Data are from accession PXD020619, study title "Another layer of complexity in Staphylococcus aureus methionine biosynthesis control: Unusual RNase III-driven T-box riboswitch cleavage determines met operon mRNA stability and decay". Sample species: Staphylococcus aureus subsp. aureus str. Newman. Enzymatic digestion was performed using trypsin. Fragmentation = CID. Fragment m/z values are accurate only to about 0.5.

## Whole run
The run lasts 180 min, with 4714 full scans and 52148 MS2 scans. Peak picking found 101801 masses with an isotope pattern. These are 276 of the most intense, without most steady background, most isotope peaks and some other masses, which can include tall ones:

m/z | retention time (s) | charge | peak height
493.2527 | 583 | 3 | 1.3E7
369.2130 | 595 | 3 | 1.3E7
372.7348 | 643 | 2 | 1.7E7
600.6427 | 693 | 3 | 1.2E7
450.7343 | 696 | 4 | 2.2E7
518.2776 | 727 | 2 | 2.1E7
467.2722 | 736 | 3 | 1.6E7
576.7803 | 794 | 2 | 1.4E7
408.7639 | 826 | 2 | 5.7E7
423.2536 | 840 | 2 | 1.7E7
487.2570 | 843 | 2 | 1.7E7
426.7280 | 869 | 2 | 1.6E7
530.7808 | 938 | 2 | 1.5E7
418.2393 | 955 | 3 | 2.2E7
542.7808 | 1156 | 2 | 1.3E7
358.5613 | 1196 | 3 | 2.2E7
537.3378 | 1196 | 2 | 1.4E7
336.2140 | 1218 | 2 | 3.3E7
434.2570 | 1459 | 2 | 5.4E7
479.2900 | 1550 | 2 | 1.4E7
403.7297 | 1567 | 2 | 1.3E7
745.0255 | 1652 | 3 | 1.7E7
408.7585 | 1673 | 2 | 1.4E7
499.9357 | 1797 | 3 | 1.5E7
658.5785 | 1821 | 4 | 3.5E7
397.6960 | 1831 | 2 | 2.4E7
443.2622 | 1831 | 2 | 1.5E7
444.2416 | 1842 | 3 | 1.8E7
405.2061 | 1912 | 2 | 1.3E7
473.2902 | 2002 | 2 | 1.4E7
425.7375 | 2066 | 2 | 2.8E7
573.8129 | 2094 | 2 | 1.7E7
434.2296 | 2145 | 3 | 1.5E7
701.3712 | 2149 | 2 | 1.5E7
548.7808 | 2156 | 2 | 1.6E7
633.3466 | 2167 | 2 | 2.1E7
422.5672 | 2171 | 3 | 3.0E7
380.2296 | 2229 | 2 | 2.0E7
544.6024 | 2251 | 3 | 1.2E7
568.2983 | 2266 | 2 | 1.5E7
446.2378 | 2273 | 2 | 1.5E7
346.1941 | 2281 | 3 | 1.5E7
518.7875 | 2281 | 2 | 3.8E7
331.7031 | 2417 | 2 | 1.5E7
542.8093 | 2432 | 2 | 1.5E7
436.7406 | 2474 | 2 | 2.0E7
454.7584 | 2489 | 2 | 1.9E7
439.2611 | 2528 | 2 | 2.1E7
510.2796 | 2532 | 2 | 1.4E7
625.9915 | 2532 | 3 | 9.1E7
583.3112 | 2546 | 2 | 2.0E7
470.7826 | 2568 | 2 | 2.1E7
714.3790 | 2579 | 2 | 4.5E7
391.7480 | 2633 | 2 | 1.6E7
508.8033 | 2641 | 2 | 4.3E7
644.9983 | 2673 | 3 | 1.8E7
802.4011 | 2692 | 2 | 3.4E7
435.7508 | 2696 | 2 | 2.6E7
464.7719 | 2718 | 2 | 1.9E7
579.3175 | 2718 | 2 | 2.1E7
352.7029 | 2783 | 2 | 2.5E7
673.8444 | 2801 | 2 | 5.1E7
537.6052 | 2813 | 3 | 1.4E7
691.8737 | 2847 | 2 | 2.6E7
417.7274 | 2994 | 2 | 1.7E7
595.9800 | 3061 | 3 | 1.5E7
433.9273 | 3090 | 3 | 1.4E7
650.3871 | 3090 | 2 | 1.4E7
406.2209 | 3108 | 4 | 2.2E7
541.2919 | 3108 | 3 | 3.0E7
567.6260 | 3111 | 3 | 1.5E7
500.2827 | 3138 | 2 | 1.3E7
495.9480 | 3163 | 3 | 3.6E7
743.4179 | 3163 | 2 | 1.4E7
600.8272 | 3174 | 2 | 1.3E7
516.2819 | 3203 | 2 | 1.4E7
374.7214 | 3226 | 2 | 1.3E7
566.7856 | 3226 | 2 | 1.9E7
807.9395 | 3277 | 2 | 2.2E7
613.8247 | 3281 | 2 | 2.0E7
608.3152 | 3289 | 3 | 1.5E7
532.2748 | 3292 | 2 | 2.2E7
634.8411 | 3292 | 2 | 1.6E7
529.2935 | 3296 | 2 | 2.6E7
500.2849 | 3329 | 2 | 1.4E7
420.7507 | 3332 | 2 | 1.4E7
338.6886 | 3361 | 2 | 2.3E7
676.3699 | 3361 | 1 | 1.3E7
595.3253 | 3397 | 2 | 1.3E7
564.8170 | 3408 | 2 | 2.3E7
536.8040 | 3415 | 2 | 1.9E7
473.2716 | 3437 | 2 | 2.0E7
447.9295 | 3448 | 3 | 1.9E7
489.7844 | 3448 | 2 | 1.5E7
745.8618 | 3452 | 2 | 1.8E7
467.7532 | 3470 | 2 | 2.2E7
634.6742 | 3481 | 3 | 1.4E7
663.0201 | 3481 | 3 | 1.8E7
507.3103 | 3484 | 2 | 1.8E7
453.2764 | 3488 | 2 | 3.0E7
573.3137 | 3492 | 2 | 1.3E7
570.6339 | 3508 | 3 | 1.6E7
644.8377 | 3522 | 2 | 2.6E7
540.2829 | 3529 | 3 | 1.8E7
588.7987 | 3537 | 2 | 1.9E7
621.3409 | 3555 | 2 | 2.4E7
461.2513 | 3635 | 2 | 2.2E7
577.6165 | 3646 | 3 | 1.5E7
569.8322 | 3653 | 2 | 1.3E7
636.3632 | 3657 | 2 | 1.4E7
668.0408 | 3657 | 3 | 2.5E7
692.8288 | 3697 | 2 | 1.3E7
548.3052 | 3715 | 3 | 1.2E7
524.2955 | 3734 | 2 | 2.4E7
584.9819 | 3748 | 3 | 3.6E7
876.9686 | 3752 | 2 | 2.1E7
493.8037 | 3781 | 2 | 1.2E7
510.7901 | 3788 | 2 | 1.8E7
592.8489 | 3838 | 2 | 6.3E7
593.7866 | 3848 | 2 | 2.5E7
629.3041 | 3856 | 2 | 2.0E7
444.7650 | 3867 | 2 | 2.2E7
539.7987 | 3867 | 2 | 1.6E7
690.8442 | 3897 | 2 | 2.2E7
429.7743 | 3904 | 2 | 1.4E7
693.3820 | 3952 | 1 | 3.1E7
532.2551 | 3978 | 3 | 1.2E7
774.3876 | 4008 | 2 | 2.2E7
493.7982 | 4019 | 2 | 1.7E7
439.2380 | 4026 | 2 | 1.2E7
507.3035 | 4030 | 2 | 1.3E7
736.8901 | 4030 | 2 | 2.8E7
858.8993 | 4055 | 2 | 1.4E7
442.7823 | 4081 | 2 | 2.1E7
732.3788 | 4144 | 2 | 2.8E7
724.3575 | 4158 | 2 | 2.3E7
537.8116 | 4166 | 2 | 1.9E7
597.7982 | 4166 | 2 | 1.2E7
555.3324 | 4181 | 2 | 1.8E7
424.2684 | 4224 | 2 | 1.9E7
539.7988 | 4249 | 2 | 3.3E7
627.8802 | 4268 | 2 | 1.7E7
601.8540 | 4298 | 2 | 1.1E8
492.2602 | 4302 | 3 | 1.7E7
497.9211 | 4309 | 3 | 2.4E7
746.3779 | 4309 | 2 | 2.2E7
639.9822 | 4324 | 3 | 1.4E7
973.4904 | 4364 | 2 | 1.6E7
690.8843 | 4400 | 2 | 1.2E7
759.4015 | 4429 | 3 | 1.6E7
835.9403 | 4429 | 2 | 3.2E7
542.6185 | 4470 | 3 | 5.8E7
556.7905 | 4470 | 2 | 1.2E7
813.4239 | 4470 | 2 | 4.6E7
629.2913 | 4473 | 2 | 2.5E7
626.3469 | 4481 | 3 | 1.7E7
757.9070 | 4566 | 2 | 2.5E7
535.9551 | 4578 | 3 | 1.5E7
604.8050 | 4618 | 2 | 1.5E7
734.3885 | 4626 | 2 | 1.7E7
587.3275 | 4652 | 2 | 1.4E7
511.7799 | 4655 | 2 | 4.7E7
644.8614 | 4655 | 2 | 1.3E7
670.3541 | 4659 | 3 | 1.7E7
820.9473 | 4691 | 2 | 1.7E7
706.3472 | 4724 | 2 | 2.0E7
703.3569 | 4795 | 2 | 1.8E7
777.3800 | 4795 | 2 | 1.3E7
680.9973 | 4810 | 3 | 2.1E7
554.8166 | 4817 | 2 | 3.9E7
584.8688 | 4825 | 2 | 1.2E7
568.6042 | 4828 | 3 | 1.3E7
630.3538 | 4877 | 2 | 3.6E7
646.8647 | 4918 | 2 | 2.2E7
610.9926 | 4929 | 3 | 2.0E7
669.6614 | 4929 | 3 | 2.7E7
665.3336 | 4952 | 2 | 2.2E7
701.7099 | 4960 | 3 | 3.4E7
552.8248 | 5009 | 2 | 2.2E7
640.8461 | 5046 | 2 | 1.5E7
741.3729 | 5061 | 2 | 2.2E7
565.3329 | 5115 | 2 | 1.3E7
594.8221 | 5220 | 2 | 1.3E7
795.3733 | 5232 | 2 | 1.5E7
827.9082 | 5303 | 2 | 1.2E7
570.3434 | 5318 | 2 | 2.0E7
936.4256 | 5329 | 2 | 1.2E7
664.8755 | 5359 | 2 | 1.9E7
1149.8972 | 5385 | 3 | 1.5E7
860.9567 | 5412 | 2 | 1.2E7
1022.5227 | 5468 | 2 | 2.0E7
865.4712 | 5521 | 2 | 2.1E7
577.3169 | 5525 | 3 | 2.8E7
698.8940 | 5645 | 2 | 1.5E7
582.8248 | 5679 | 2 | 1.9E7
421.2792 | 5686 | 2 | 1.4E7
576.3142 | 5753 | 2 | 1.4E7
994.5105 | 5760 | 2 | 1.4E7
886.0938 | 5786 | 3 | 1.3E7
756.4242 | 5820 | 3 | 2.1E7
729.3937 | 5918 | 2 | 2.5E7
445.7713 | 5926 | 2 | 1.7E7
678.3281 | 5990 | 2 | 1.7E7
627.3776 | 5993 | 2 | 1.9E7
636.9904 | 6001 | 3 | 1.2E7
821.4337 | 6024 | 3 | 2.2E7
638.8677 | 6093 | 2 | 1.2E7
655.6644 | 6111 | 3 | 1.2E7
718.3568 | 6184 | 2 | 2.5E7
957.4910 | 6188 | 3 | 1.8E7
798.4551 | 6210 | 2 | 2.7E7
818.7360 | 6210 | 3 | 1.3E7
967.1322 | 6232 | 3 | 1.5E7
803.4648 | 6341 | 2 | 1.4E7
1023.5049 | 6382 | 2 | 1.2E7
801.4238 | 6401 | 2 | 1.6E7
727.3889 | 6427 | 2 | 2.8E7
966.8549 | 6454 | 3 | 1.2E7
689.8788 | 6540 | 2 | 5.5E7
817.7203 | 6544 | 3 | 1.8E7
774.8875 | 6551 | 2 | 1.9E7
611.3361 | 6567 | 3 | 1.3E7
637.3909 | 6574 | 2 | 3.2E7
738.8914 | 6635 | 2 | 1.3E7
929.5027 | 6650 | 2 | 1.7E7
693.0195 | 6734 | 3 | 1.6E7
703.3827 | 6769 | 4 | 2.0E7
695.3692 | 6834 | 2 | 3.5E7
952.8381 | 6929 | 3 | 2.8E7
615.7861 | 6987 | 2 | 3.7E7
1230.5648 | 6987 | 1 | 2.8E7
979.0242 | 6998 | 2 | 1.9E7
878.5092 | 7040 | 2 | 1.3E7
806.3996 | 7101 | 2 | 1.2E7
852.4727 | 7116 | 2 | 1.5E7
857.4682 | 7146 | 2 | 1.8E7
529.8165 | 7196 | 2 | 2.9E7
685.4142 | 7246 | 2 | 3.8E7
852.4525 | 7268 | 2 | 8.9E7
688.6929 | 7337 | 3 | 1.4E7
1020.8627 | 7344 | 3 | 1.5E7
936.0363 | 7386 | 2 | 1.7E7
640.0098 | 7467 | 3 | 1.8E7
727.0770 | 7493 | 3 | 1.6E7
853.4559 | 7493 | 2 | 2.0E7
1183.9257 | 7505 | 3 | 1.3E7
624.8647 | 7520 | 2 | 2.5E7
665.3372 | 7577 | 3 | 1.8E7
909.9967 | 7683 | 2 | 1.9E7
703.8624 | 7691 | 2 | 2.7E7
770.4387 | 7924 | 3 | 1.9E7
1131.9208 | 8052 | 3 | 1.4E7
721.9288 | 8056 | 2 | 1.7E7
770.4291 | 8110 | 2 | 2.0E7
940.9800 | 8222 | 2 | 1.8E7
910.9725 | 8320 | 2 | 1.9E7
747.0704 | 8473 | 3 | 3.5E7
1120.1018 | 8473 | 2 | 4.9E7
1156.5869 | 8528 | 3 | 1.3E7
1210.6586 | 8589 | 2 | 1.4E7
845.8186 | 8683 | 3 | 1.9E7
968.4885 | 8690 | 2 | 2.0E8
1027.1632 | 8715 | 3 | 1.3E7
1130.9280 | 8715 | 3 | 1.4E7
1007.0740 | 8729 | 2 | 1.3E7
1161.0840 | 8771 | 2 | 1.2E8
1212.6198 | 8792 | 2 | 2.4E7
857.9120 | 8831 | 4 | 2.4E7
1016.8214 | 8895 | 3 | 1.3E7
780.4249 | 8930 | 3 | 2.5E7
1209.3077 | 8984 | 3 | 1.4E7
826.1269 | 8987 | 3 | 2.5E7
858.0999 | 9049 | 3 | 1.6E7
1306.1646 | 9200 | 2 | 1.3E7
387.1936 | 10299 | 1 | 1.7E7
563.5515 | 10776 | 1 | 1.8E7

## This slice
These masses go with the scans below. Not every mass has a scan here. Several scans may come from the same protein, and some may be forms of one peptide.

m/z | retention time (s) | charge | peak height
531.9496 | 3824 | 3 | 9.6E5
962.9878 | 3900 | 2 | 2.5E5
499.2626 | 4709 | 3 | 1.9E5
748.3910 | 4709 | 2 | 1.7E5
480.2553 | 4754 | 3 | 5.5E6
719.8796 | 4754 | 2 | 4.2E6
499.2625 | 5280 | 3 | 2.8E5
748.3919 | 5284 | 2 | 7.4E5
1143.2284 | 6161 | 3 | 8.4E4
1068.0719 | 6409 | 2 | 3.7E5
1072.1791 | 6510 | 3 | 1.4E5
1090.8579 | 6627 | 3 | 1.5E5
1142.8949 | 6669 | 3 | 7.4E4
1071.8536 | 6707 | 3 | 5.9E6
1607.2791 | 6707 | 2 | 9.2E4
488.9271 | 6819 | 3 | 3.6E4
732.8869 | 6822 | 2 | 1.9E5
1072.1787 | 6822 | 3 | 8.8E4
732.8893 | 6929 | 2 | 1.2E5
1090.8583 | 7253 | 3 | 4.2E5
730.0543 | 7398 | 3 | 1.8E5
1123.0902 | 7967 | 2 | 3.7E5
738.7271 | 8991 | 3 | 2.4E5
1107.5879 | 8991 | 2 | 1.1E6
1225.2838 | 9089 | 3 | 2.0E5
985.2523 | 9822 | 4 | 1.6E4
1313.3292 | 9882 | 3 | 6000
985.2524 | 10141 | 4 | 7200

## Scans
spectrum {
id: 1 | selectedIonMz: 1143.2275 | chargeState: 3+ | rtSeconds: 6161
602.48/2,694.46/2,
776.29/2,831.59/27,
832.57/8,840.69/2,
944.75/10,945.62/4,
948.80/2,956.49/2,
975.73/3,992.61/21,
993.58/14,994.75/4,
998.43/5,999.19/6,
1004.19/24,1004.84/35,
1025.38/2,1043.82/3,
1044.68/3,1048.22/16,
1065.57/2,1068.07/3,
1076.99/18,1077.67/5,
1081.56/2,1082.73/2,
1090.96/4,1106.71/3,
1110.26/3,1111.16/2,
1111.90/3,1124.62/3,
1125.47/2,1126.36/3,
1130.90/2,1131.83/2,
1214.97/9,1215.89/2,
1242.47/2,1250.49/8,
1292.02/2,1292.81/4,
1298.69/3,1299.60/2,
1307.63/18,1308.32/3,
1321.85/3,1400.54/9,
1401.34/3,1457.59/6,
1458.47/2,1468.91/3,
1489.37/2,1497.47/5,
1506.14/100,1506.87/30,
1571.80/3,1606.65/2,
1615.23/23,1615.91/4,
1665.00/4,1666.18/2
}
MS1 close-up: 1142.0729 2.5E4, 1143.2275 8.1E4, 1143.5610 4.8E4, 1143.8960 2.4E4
Top hit: VVSMPNWNAFEQQSEEYKESVIPSSVTK(+58.01)R
Assignment confidence: 65%
Protein: Transketolase (tkt, P66962), if the peptide is right
Interpreted peaks: 1131.83 y10, 1076.99 y18++, 1214.97 y20++, 1307.63 y22++, 1400.54 y23++, 1506.14 y25++, 1004.84 y25+++, 1571.80 y26++, 1048.22 y26+++, 1615.23 y27++, 1665.00 y28++, 1004.19 y17-H2O++

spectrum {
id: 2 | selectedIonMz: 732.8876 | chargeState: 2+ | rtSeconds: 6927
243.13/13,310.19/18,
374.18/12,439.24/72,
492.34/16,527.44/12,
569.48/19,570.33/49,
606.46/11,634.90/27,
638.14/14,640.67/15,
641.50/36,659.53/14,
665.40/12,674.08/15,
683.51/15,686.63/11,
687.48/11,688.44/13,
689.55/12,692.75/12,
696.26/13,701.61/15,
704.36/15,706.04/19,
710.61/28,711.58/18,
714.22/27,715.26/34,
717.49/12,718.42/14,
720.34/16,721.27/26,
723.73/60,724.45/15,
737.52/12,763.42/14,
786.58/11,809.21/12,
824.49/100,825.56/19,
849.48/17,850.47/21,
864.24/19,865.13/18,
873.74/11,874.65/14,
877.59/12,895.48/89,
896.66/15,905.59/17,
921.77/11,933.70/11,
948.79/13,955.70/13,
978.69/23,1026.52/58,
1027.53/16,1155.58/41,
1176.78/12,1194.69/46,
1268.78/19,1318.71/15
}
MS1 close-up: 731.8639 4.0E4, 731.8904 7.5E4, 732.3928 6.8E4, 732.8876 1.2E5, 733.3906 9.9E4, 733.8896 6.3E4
Top hit: (+26.02)-VAIEMASPLGWHK
Assignment confidence: 85%
Protein: Transketolase (tkt, P66962)
Interpreted peaks: 527.44 y4, 737.52 y6, 824.49 y7, 895.48 y8, 1026.52 y9, 1155.58 y10, 1268.78 y11, 634.90 y11++, 310.19 b3, 439.24 b4, 570.33 b5, 641.50 b6, 1318.71 b12, 723.73 precursor-H2O++, 825.56 y7 13C, 896.66 y8 13C, 1027.53 y9 13C

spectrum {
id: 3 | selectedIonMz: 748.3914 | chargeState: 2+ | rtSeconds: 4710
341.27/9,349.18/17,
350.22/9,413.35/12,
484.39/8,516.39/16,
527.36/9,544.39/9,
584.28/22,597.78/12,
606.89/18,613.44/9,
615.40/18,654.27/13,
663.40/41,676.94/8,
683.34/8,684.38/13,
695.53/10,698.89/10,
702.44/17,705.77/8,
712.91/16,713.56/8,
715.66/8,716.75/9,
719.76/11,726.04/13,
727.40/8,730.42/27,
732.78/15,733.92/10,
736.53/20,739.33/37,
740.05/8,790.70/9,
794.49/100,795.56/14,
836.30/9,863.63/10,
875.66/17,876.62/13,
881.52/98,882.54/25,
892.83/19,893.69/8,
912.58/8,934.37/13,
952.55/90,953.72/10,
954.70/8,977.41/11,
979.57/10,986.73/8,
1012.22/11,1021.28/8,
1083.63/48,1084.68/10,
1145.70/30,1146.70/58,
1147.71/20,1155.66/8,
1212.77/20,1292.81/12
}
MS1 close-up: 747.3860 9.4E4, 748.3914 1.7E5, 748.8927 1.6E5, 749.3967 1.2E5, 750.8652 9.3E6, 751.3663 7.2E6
Top hit: VAIEMASPLGWH(+57.02)K
Assignment confidence: 55%
Lower-ranked matches: VAIEMASPLGWHK(+57.02) [15%]
The peaks do not settle the modification site.
Protein: Transketolase (tkt, P66962), if the peptide is right
Interpreted peaks under the best match: 341.27 y2, 527.36 y3, 584.28 y4, 794.49 y6, 881.52 y7, 952.55 y8, 1083.63 y9, 1212.77 y10, 606.89 y10++, 663.40 y11++, 698.89 y12++, 413.35 b4, 544.39 b5, 615.40 b6, 702.44 b7, 912.58 b9, 1155.66 b11, 684.38 b7-H2O, 516.39 a5, 739.33 precursor-H2O++, 795.56 y6 13C, 882.54 y7 13C, 953.72 y8 13C, 1084.68 y9 13C

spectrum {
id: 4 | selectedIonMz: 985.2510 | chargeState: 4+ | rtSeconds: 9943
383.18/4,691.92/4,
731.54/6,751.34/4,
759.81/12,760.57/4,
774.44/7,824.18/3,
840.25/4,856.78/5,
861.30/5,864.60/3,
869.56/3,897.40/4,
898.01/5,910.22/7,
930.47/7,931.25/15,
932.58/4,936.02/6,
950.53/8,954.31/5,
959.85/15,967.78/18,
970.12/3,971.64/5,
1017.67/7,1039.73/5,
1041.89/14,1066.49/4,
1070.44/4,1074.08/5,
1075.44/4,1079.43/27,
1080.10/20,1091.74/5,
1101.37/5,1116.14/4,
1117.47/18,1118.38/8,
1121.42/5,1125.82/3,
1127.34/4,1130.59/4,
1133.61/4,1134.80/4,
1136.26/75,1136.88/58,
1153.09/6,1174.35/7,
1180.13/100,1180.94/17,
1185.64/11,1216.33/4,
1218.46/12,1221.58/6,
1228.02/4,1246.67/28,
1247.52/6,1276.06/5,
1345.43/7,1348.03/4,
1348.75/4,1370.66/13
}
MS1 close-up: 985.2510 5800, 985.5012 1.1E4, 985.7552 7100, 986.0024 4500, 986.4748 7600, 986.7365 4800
Top hit: LSSIMGLNATFIFTHDSIAVGEDGPTHEPIEQLAGLR picked at isotope +1
Assignment confidence: 55%
Lower-ranked matches: LSSIMGLNATFIFTHDSIAVGEDGPTHEPIEQ(+0.98)LAGLR [25%]
Either deamidation, or the instrument picked a heavier isotope.
Protein: Transketolase (tkt, P66962), if the peptide is right
Interpreted peaks under the best match: 1125.82 y10, 759.81 y14++, 959.85 y18++, 1136.26 y32+++, 1246.67 y35+++, 1136.88 b32+++, 950.53 y18-H2O++, 383.18 b4-H2O, 1079.43 y30+++ or b21-H2O++

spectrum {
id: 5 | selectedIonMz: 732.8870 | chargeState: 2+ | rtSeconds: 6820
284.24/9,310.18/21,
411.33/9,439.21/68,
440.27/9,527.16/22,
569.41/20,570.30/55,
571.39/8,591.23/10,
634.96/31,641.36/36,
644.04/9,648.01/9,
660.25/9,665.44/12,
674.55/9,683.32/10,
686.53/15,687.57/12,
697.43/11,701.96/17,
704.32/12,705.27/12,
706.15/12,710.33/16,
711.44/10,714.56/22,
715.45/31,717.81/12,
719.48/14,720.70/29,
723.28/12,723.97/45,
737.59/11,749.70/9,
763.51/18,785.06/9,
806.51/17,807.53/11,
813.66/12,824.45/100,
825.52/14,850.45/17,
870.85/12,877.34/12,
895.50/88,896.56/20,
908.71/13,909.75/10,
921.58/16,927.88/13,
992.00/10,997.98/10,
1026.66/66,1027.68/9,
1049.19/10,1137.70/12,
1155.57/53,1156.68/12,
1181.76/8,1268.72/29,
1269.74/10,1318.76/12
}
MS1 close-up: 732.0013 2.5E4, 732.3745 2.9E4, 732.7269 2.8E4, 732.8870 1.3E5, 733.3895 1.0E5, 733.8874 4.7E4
Same precursor as scan 2, but 2 min earlier. Recurring here: scan 2's b12, y4, y7, y8, y9, y10, y11 and y11++.
Top hit: (+26.02)-VAIEMASPLGWHK
Assignment confidence: 85%
Protein: Transketolase (tkt, P66962)
Interpreted peaks: 284.24 y2, 527.16 y4, 824.45 y7, 895.50 y8, 1026.66 y9, 1155.57 y10, 1268.72 y11, 634.96 y11++, 310.18 b3, 439.21 b4, 570.30 b5, 641.36 b6, 1318.76 b12, 710.33 b7-H2O, 411.33 a4, 723.97 precursor-H2O++, 440.27 b4 13C, 571.39 b5 13C, 896.56 y8 13C, 1027.68 y9 13C, 1156.68 y10 13C, 1269.74 y11 13C

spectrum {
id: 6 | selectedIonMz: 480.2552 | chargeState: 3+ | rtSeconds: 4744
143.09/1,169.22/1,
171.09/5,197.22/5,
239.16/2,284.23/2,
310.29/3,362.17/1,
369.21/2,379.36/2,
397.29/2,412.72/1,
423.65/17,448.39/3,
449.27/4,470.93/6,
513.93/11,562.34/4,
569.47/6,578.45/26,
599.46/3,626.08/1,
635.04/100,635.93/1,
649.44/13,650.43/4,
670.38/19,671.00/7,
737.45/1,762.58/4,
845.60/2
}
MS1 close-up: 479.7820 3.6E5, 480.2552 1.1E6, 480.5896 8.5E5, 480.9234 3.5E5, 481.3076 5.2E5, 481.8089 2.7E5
Top hit: VAIEMASPLGWHK
Assignment confidence: 99%
Protein: Transketolase (tkt, P66962)
Interpreted peaks: 737.45 y6, 513.93 y9++, 635.04 y11++, 423.65 y11+++, 670.38 y12++, 171.09 b2, 578.45 y10++ or b11++

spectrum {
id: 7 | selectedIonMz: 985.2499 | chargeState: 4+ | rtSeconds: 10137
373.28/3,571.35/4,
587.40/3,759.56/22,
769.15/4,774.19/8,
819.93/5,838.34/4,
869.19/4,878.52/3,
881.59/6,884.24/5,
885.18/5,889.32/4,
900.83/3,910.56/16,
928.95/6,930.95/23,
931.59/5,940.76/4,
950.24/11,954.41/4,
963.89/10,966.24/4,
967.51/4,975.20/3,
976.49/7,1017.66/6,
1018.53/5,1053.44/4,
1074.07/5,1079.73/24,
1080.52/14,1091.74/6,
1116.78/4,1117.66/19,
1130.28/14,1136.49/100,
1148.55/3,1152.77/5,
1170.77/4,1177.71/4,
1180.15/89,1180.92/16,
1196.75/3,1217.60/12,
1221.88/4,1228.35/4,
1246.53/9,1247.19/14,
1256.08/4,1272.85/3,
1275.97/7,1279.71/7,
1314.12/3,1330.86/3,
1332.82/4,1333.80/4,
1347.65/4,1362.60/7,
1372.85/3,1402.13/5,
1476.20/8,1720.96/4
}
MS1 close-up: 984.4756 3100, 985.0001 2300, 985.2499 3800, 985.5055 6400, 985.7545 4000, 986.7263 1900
Top hit: LSSIMGLNATFIFTHDSIAVGEDGPTHEPIEQ(+0.98)LAGLR
Assignment confidence: 45%
Lower-ranked matches: LSSIMGLNATFIFTHDSIAVGEDGPTHEPIEQLAGLR picked at isotope +1 [40%]
Either deamidation, or the instrument picked a heavier isotope.
Protein: Transketolase (tkt, P66962)
Interpreted peaks under the best match: 910.56 y17++, 1221.88 y23++, 1402.13 y26++, 1136.49 y32+++, 1180.15 y33+++, 1347.65 y12-NH3, 1130.28 y32-H2O+++, 571.35 b6-H2O, 373.28 a4, 1079.73 b21-H2O++ or y30+++, 1117.66 b11-H2O or y31+++, 1217.60 b35+++ or y34+++, 1246.53 y11-NH3 or y35+++

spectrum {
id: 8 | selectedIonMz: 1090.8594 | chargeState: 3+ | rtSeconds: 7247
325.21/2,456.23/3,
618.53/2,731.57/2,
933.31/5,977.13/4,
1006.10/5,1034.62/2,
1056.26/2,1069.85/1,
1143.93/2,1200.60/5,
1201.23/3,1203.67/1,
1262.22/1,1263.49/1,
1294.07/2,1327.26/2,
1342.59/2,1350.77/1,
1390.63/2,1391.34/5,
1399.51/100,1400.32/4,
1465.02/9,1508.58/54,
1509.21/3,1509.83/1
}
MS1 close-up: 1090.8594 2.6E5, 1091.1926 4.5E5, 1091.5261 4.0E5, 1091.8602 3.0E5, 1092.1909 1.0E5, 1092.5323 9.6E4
Top hit: (+57.02)-VVSMPNWNAFEQQSEEYKESVIPSSVTK
Assignment confidence: 35%
Protein: Transketolase (tkt, P66962), if the peptide is right
Interpreted peaks: 618.53 y6, 731.57 y7, 1143.93 y20++, 1200.60 y21++, 1399.51 y24++, 933.31 y24+++, 1465.02 y25++, 977.13 y25+++, 1508.58 y26++, 1006.10 y26+++, 1203.67 b10, 325.21 b3-H2O, 456.23 b4-H2O

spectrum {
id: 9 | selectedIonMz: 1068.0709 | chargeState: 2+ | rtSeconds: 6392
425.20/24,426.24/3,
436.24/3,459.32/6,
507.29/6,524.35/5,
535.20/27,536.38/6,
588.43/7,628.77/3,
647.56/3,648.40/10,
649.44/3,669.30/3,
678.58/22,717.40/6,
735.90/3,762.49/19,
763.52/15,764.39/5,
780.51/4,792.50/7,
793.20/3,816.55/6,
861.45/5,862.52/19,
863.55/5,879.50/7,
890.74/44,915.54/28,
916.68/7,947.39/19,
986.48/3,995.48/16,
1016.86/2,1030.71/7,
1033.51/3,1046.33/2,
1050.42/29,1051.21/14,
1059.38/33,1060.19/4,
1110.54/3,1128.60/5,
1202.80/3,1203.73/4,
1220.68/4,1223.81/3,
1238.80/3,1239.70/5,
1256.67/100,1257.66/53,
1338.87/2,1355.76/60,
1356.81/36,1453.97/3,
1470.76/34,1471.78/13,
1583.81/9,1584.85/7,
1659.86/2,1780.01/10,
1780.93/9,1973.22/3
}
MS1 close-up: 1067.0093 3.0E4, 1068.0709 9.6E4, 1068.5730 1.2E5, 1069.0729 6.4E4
Top hit: QNLPVLDVPEDVVEEGVRK
Assignment confidence: 99%
Protein: Transketolase (tkt, P66962)
Interpreted peaks: 459.32 y4, 588.43 y5, 717.40 y6, 816.55 y7, 915.54 y8, 1030.71 y9, 1256.67 y11, 628.77 y11++, 1355.76 y12, 678.58 y12++, 1470.76 y13, 735.90 y13++, 1583.81 y14, 792.50 y14++, 1780.01 y16, 890.74 y16++, 947.39 y17++, 780.51 b7, 879.50 b8, 1220.68 b11, 1238.80 y11-H2O, 1239.70 y11-NH3, 436.24 b4-NH3, 535.20 b5-NH3, 648.40 b6-NH3, 762.49 b7-H2O, 861.45 b8-H2O, 862.52 b8-NH3, 1203.73 b11-NH3, 1659.86 b15-NH3, 425.20 a4, 524.35 a5, 1059.38 precursor-H2O++, 536.38 b5-NH3 13C, 649.44 b6-NH3 13C, 863.55 b8-NH3 13C, 916.68 y8 13C, 1257.66 y11 13C, 1356.81 y12 13C, 1471.78 y13 13C, 1584.85 y14 13C, 1780.93 y16 13C

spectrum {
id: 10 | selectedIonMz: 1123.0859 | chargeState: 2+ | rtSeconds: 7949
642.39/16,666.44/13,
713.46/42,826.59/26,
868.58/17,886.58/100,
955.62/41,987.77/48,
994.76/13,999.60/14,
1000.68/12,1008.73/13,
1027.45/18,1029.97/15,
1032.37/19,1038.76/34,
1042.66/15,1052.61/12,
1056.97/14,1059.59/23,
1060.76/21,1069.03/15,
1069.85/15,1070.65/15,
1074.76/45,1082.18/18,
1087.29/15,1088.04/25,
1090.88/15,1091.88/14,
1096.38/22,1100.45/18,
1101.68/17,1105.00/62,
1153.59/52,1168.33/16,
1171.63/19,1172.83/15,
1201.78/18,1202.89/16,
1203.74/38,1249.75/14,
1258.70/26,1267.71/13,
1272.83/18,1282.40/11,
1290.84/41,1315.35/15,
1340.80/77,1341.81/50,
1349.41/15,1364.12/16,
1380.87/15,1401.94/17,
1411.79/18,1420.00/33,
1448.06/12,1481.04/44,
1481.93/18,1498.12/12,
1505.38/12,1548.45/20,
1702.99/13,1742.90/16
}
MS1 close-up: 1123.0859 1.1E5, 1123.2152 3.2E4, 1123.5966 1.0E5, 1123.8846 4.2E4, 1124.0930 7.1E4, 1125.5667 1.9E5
Top hit: (+57.02)-VAWEVALESESTPTSLVLTR
Assignment confidence: 40%
Protein: Transketolase (tkt, P66962), if the peptide is right
Interpreted peaks: 886.58 y8, 987.77 y9, 1074.76 y10, 1203.74 y11, 1290.84 y12, 1420.00 y13, 1702.99 y16, 642.39 b5, 713.46 b6, 826.59 b7, 955.62 b8, 1042.66 b9, 1171.63 b10, 1258.70 b11, 1272.83 y12-H2O, 1153.59 b10-H2O, 1172.83 b10 13C

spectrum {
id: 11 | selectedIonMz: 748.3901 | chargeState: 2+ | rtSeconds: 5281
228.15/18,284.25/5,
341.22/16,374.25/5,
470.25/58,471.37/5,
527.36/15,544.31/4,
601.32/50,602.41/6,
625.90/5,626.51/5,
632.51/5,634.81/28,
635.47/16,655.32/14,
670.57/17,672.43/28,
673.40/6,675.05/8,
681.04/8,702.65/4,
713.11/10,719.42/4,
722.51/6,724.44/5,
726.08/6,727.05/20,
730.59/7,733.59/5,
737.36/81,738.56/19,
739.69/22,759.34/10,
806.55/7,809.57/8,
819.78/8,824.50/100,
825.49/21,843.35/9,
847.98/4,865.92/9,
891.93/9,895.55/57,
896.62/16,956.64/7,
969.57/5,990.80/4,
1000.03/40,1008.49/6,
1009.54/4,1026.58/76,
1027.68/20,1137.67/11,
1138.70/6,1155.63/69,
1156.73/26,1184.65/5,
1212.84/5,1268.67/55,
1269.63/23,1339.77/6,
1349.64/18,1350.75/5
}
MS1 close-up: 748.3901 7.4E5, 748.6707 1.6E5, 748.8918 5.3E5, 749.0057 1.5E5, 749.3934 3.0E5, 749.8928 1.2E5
Compared with scan 6, this peptide measures about 57.02 Da heavier. Shared peaks include scan 6's y6, y11++ and y12++. Shifted by that mass: that scan's b2 to 228.15.
Top hit: (+57.02)-VAIEMASPLGWHK
Assignment confidence: 85%
Protein: Transketolase (tkt, P66962)
Interpreted peaks: 284.25 y2, 527.36 y4, 737.36 y6, 824.50 y7, 895.55 y8, 1026.58 y9, 1155.63 y10, 1268.67 y11, 634.81 y11++, 1339.77 y12, 670.57 y12++, 228.15 b2, 341.22 b3, 601.32 b5, 672.43 b6, 759.34 b7, 969.57 b9, 1349.64 b12, 719.42 y6-H2O, 806.55 y7-H2O, 1137.67 y10-H2O, 625.90 y11-H2O++, 1184.65 a11, 470.25 y3 or b4, 739.69 precursor-H2O++, 602.41 b5 13C, 673.40 b6 13C, 825.49 y7 13C, 896.62 y8 13C, 1027.68 y9 13C, 1138.70 y10-H2O 13C, 1156.73 y10 13C, 1269.63 y11 13C, 1350.75 b12 13C

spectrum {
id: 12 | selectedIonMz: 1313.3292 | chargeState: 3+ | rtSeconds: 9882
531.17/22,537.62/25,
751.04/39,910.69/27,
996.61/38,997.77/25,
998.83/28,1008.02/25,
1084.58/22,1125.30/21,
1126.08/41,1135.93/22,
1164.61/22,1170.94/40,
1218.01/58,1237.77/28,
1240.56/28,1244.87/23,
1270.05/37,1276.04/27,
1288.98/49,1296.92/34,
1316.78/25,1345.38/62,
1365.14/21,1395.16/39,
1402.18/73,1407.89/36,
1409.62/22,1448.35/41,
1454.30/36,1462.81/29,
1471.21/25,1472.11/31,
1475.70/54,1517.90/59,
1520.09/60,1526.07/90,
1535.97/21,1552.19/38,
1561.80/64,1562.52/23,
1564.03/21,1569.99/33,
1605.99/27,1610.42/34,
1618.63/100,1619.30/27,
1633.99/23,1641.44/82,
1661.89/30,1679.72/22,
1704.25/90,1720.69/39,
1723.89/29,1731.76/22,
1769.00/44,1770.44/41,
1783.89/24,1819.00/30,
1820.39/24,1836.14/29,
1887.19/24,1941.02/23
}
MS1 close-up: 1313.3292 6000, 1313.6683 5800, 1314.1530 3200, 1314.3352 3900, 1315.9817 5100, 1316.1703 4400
Top hit: no peptide assigned

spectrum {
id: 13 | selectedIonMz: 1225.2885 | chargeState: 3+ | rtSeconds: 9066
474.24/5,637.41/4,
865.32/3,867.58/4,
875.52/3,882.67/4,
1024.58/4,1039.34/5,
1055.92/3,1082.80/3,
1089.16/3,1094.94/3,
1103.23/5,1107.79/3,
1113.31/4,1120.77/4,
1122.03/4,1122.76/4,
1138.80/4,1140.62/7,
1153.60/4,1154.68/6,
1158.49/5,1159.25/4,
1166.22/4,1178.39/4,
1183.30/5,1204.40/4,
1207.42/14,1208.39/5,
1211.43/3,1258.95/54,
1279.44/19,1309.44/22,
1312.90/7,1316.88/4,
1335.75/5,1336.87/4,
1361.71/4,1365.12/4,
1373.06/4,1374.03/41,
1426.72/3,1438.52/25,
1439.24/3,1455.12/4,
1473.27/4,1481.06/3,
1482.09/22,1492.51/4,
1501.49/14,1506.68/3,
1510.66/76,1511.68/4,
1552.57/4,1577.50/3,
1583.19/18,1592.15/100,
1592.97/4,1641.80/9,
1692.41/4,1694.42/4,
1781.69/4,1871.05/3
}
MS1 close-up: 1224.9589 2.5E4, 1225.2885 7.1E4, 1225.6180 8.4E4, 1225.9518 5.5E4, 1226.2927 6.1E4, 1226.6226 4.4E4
Top hit: GAYTVYGSEETPEFLLLASGSEVSLAVEAAKDLEK
Assignment confidence: 90%
Protein: Transketolase (tkt, P66962)
Interpreted peaks: 1258.95 y24++, 1309.44 y25++, 1374.03 y26++, 1438.52 y27++, 1482.09 y28++, 1510.66 y29++, 1592.15 y30++, 1641.80 y31++, 1158.49 b11, 1871.05 b17, 474.24 b5-H2O, 1039.34 b10-H2O, 1501.49 y29-H2O++ or y14, 1583.19 y30-H2O++ or y30-NH3++

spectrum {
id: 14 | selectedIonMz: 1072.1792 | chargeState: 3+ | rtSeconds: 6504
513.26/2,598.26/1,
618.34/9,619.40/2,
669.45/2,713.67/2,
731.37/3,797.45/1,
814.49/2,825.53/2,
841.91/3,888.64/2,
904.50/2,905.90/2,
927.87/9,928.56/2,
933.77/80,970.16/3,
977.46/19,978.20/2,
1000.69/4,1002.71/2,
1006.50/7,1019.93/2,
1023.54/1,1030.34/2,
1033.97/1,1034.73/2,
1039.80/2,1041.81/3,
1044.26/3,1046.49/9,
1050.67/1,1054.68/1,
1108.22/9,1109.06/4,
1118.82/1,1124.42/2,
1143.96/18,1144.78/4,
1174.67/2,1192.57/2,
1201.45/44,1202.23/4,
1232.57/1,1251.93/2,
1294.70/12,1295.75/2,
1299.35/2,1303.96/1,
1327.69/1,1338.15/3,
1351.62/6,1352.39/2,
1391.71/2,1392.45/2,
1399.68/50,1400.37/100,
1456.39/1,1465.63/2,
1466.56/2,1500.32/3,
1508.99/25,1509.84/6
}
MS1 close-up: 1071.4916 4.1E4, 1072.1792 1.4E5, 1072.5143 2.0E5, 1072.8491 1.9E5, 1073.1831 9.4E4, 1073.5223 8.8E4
Top hit: VVSMPNWN(+0.98)AFEQQSEEYKESVIPSSVTK
Assignment confidence: 55%
Lower-ranked matches: VVSMPNWNAFEQ(+0.98)QSEEYKESVIPSSVTK [30%]; VVSMPNWNAFEQQ(+0.98)SEEYKESVIPSSVTK [10%]
The peaks do not settle the modification site.
Protein: Transketolase (tkt, P66962)
Interpreted peaks under the best match: 618.34 y6, 731.37 y7, 1046.49 y10, 669.45 y12++, 841.91 y15++, 905.90 y16++, 970.16 y17++, 1034.73 y18++, 1108.22 y19++, 1143.96 y20++, 1201.45 y21++, 1399.68 y24++, 933.77 y24+++, 977.46 y25+++, 1508.99 y26++, 619.40 y6 13C

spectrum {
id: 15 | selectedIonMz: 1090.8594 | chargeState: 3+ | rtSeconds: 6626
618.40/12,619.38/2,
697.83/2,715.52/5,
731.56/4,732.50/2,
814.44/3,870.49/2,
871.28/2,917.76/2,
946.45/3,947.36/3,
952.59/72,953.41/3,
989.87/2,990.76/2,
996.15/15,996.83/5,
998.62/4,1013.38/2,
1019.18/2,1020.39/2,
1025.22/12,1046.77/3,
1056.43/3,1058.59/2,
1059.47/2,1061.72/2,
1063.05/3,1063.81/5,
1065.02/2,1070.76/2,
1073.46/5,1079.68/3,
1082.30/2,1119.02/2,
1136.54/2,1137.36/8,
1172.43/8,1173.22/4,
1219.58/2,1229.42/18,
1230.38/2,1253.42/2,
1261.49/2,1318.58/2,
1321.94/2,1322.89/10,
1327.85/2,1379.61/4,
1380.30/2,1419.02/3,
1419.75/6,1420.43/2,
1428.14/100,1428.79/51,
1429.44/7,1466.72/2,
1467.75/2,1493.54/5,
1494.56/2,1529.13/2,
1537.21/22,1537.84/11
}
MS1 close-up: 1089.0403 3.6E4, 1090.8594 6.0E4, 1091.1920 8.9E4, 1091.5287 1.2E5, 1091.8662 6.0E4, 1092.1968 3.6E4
Top hit: VVSMPNWNAFEQQSEEYK(+57.02)ESVIPSSVTK
Assignment confidence: 50%
Lower-ranked matches: VVSMPNWNAFEQQSE(+57.02)EYKESVIPSSVTK [10%]; VVSMPNWNAFEQQSEEYKE(+57.02)SVIPSSVTK [5%]
The peaks do not settle the modification site.
Protein: Transketolase (tkt, P66962), if the peptide is right
Interpreted peaks under the best match: 618.40 y6, 731.56 y7, 917.76 y9, 1046.77 y10, 998.62 y17++, 1063.05 y18++, 1136.54 y19++, 1172.43 y20++, 1229.42 y21++, 1428.14 y24++, 952.59 y24+++, 1493.54 y25++, 996.15 y25+++, 1537.21 y26++, 1025.22 y26+++, 814.44 b7, 619.38 y6 13C, 732.50 y7 13C

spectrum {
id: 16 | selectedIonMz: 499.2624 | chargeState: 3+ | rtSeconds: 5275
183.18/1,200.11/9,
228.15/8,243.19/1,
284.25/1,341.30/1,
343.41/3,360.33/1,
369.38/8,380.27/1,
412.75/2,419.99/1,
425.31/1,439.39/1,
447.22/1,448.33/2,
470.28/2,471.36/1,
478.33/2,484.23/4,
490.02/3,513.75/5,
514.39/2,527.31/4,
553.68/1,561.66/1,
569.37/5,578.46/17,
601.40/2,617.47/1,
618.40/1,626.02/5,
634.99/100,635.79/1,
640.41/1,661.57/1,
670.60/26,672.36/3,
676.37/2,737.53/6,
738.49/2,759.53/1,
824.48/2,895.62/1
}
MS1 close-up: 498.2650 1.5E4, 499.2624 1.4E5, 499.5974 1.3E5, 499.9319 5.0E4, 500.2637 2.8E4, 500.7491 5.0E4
Same neutral mass as scan 11, in a different charge state and at about the same time. Shared peaks include scan 11's b2, b6, y4, y6, y7, y11++ and y12++.
Top hit: (+57.02)-VAIEMASPLGWHK
Assignment confidence: 85%
Protein: Transketolase (tkt, P66962)
Interpreted peaks: 527.31 y4, 737.53 y6, 369.38 y6++, 824.48 y7, 412.75 y7++, 448.33 y8++, 578.46 y10++, 634.99 y11++, 670.60 y12++, 228.15 b2, 672.36 b6, 569.37 y10-H2O++, 626.02 y11-H2O++, 200.11 a2, 738.49 y6 13C

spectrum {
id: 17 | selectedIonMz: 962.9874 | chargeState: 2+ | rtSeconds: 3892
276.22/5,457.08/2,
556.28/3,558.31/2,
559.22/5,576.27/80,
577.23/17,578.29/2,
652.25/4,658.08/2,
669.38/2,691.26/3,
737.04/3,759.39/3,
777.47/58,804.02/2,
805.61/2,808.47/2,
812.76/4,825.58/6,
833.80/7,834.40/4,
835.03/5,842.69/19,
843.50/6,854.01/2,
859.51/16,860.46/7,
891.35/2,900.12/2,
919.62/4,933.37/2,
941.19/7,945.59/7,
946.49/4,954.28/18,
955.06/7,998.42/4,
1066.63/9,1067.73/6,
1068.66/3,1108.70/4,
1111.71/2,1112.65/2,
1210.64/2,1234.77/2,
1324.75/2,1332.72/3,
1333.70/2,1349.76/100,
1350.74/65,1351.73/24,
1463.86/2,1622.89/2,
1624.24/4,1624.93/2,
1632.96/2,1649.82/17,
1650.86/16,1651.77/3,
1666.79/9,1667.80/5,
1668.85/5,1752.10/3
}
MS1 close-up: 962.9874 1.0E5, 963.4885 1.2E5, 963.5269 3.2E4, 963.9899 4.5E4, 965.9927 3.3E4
Top hit: (+57.02)-AIPNMNVIRPADGNETR
Assignment confidence: 40%
Protein: Transketolase (tkt, P66962), if the peptide is right
Interpreted peaks: 276.22 y2, 576.27 y5, 691.26 y6, 859.51 y8, 737.04 y13++, 842.69 y15++, 1066.63 b9, 1234.77 b11, 1349.76 b12, 1649.82 b15, 558.31 y5-H2O, 559.22 y5-NH3, 998.42 y9-NH3, 1210.64 y11-NH3, 1324.75 y12-NH3, 1666.79 y15-NH3, 1332.72 b12-NH3, 1632.96 b15-NH3, 954.28 precursor-H2O++, 577.23 y5 13C, 860.46 y8 13C, 1067.73 b9 13C, 1333.70 b12-NH3 13C, 1350.74 b12 13C, 1650.86 b15 13C, 1667.80 y15-NH3 13C

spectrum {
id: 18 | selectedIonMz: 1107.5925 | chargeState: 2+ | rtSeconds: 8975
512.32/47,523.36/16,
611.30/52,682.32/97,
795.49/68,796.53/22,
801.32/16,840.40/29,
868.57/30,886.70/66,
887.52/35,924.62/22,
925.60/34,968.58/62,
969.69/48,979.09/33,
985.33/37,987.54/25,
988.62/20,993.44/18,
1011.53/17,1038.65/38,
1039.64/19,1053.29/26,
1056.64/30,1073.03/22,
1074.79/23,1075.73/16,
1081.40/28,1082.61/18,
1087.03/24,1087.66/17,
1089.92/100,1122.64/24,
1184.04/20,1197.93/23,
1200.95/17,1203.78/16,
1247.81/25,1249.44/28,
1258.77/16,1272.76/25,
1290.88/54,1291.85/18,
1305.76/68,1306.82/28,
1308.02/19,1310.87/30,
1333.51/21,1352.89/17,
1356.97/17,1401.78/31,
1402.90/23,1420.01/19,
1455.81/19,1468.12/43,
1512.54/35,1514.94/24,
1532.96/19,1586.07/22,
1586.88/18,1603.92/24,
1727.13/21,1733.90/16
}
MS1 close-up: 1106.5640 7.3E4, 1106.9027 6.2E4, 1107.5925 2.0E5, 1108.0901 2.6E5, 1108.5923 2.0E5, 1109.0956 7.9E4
Top hit: (+26.02)-VAWEVALESESTPTSLVLTR
Assignment confidence: 90%
Protein: Transketolase (tkt, P66962)
Interpreted peaks: 886.70 y8, 987.54 y9, 1074.79 y10, 1203.78 y11, 1290.88 y12, 1420.01 y13, 1532.96 y14, 1603.92 y15, 512.32 b4, 611.30 b5, 682.32 b6, 795.49 b7, 924.62 b8, 1011.53 b9, 1727.13 b16, 1272.76 y12-H2O, 1514.94 y14-H2O, 993.44 b9-H2O, 1122.64 b10-H2O, 796.53 b7 13C, 887.52 y8 13C, 988.62 y9 13C, 1075.73 y10 13C, 1291.85 y12 13C

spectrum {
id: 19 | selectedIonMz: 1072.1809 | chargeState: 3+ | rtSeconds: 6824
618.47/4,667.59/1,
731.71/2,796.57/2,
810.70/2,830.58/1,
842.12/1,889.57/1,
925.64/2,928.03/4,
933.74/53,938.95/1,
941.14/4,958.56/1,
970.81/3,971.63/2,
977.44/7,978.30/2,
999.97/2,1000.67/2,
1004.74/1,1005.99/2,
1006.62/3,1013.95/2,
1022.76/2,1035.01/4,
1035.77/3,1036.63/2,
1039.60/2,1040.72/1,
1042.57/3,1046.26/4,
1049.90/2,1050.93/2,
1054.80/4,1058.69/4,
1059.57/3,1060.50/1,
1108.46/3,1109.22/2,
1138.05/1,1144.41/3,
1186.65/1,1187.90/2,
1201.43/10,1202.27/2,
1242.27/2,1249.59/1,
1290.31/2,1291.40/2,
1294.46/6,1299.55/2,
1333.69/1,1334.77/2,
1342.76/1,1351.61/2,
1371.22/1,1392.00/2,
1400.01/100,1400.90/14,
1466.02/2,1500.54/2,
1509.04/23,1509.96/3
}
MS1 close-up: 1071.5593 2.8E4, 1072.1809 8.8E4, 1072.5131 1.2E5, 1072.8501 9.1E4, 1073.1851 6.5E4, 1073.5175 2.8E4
Top hit: VVSMPNWNAFEQQ(+0.98)SEEYKESVIPSSVTK
Assignment confidence: 45%
Lower-ranked matches: VVSMPNWNAFEQ(+0.98)QSEEYKESVIPSSVTK [40%]
The peaks do not settle the modification site.
Protein: Transketolase (tkt, P66962)
Interpreted peaks under the best match: 1046.26 y10, 1035.01 y18++, 1108.46 y19++, 1201.43 y21++, 1400.01 y24++, 933.74 y24+++, 1509.04 y26++, 928.03 b8

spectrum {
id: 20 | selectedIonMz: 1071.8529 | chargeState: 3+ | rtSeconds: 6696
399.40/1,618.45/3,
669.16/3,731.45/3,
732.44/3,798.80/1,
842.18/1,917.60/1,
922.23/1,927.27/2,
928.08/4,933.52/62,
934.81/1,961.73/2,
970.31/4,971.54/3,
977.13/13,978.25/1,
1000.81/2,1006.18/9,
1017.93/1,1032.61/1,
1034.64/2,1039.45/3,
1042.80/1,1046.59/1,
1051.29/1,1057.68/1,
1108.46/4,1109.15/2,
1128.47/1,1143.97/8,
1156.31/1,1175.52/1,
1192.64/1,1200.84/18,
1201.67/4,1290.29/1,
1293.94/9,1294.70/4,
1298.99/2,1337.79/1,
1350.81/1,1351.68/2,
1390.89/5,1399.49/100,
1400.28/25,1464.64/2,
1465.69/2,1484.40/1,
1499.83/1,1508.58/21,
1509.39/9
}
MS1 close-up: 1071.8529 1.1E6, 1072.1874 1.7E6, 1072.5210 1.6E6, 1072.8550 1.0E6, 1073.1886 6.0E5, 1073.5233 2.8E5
Top hit: VVSMPNWNAFEQQSEEYKESVIPSSVTK
Assignment confidence: 99%
Protein: Transketolase (tkt, P66962)
Interpreted peaks: 618.45 y6, 731.45 y7, 970.31 y17++, 1108.46 y19++, 1143.97 y20++, 1200.84 y21++, 1293.94 y22++, 1399.49 y24++, 933.52 y24+++, 977.13 y25+++, 1508.58 y26++, 1006.18 y26+++

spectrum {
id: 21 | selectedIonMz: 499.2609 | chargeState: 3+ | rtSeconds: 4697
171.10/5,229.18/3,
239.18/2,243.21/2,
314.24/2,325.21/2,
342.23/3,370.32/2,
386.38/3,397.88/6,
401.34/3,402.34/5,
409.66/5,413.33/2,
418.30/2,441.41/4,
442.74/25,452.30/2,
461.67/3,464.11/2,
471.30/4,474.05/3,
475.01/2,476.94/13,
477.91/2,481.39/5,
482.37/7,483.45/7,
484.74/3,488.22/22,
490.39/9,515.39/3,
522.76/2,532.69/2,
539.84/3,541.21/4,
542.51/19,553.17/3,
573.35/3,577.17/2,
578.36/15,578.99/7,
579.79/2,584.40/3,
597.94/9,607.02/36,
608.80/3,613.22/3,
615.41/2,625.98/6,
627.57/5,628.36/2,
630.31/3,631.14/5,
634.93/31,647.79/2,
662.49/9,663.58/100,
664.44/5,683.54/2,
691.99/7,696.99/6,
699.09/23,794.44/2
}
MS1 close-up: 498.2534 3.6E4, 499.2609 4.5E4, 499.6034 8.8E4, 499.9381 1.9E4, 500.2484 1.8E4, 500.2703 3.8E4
Relative to scan 6, the neutral mass is about 57.02 Da heavier. Moved by the same mass, divided by the ion's charge: scan 6's y6 to 794.44, y9++ to 542.51, y11++ to 663.58, y11+++ to 442.74, y12++ to 699.09.
Top hit: VAIEMASPLGWH(+57.02)K
Assignment confidence: 65%
Protein: Transketolase (tkt, P66962), if the peptide is right
Interpreted peaks: 584.40 y4, 794.44 y6, 397.88 y6++, 441.41 y7++, 476.94 y8++, 542.51 y9++, 607.02 y10++, 663.58 y11++, 442.74 y11+++, 699.09 y12++, 413.33 b4, 578.36 b11++, 597.94 y10-H2O++

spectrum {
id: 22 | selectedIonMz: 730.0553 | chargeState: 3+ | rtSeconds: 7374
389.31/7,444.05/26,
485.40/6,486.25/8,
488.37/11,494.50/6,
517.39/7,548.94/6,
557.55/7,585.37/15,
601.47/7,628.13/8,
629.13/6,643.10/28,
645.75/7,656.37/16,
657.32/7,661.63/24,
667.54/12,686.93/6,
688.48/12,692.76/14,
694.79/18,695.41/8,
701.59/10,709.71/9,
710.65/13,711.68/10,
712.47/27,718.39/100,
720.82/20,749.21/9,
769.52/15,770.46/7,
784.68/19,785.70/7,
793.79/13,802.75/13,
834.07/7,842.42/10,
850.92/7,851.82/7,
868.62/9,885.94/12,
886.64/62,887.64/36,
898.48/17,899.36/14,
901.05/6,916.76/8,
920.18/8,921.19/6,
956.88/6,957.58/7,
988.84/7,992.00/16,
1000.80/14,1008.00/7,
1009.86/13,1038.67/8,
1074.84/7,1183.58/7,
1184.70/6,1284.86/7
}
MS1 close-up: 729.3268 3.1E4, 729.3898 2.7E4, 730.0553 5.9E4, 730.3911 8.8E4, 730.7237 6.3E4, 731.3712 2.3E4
Compared with scan 18, this peptide measures about 26.03 Da lighter. Recurring here: that scan's y8. Moved by the same mass: that scan's b4 to 486.25, b5 to 585.37, b6 to 656.37, b7 to 769.52, b8 to 898.48.
Top hit: VAWEVALESESTPTSLVLTR
Assignment confidence: 99%
Protein: Transketolase (tkt, P66962)
Interpreted peaks: 389.31 y3, 488.37 y4, 601.47 y5, 688.48 y6, 886.64 y8, 444.05 y8++, 494.50 y9++, 710.65 y13++, 802.75 y15++, 916.76 y17++, 1009.86 y18++, 486.25 b4, 585.37 b5, 656.37 b6, 769.52 b7, 898.48 b8, 850.92 b16++, 868.62 y8-H2O, 701.59 y13-H2O++, 1000.80 y18-H2O++, 548.94 b10-H2O++, 1183.58 b11-H2O, 643.10 b12-H2O++, 657.32 b6 13C, 770.46 b7 13C, 887.64 y8 13C

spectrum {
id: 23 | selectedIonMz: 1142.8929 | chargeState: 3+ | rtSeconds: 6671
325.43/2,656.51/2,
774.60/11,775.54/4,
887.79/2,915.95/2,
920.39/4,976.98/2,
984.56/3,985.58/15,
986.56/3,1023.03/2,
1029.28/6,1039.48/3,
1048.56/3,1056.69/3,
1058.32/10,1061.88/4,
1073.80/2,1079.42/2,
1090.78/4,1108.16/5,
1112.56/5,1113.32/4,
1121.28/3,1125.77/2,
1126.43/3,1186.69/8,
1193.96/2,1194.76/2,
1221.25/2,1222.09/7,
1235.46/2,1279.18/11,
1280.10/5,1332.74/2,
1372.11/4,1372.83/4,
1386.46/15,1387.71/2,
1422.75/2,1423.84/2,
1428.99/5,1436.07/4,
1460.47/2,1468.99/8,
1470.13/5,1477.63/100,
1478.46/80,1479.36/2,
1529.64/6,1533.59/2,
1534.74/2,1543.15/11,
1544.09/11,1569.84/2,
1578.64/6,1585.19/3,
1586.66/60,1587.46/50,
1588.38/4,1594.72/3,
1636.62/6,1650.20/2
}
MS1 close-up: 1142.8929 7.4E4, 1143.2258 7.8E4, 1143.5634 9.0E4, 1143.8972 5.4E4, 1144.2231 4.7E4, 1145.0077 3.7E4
Top hit: (+57.02)-VVSMPNWNAFEQQSEEYKESVIPSSVTKR
Assignment confidence: 70%
Protein: Transketolase (tkt, P66962), if the peptide is right
Interpreted peaks: 774.60 y7, 1073.80 y10, 1112.56 y19++, 1428.99 y24++, 1477.63 y25++, 1543.15 y26++, 1586.66 y27++, 1058.32 y27+++, 985.58 b8, 1332.74 b11, 1221.25 b20++, 775.54 y7 13C

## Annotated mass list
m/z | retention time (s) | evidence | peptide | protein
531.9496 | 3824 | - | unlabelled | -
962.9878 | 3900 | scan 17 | (+57.02)-AIPNMNVIRPADGNETR (only a guess) | tkt, if the peptide is right
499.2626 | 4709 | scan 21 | VAIEMASPLGWH(+57.02)K (uncertain) | tkt, if the peptide is right
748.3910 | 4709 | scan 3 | VAIEMASPLGWH(+57.02)K (uncertain) | tkt, if the peptide is right
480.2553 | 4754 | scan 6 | VAIEMASPLGWHK | tkt
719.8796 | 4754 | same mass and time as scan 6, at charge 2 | VAIEMASPLGWHK | tkt
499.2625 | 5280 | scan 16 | (+57.02)-VAIEMASPLGWHK | tkt
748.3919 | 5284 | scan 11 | (+57.02)-VAIEMASPLGWHK | tkt
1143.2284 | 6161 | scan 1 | VVSMPNWNAFEQQSEEYKESVIPSSVTK(+58.01)R (uncertain) | tkt, if the peptide is right
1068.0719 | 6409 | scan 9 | QNLPVLDVPEDVVEEGVRK | tkt
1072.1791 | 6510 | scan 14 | VVSMPNWN(+0.98)AFEQQSEEYKESVIPSSVTK (site uncertain) | tkt
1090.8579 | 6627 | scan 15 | VVSMPNWNAFEQQSEEYK(+57.02)ESVIPSSVTK (uncertain) | tkt, if the peptide is right
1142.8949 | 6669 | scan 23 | (+57.02)-VVSMPNWNAFEQQSEEYKESVIPSSVTKR (uncertain) | tkt, if the peptide is right
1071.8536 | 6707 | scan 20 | VVSMPNWNAFEQQSEEYKESVIPSSVTK | tkt
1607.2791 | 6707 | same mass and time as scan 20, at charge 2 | VVSMPNWNAFEQQSEEYKESVIPSSVTK | tkt
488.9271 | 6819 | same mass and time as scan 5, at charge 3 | (+26.02)-VAIEMASPLGWHK | tkt
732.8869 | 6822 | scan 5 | (+26.02)-VAIEMASPLGWHK | tkt
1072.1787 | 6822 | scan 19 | VVSMPNWNAFEQQ(+0.98)SEEYKESVIPSSVTK (site uncertain) | tkt
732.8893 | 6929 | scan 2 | (+26.02)-VAIEMASPLGWHK | tkt
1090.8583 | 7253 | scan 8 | (+57.02)-VVSMPNWNAFEQQSEEYKESVIPSSVTK (only a guess) | tkt, if the peptide is right
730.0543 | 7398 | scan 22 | VAWEVALESESTPTSLVLTR | tkt
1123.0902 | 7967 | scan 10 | (+57.02)-VAWEVALESESTPTSLVLTR (only a guess) | tkt, if the peptide is right
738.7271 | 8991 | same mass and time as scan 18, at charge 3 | (+26.02)-VAWEVALESESTPTSLVLTR | tkt
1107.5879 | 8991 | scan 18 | (+26.02)-VAWEVALESESTPTSLVLTR | tkt
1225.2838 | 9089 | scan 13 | GAYTVYGSEETPEFLLLASGSEVSLAVEAAKDLEK | tkt
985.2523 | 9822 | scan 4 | LSSIMGLNATFIFTHDSIAVGEDGPTHEPIEQLAGLR picked at isotope +1 (uncertain) | tkt, if the peptide is right
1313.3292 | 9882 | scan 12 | unlabelled | -
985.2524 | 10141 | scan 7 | LSSIMGLNATFIFTHDSIAVGEDGPTHEPIEQ(+0.98)LAGLR (uncertain) | tkt

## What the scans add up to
- Scans 2, 5, 6, 7, 9, 11, 13, 14, 16, 18, 19, 20 and 22: 6 peptides of Transketolase (tkt, P66962). These scans cover residues 446-482, 500-573, 580-607 and 609-621 of its 662 residues. Scans 1, 3, 4, 8, 10, 15, 17, 21 and 23 may belong here too.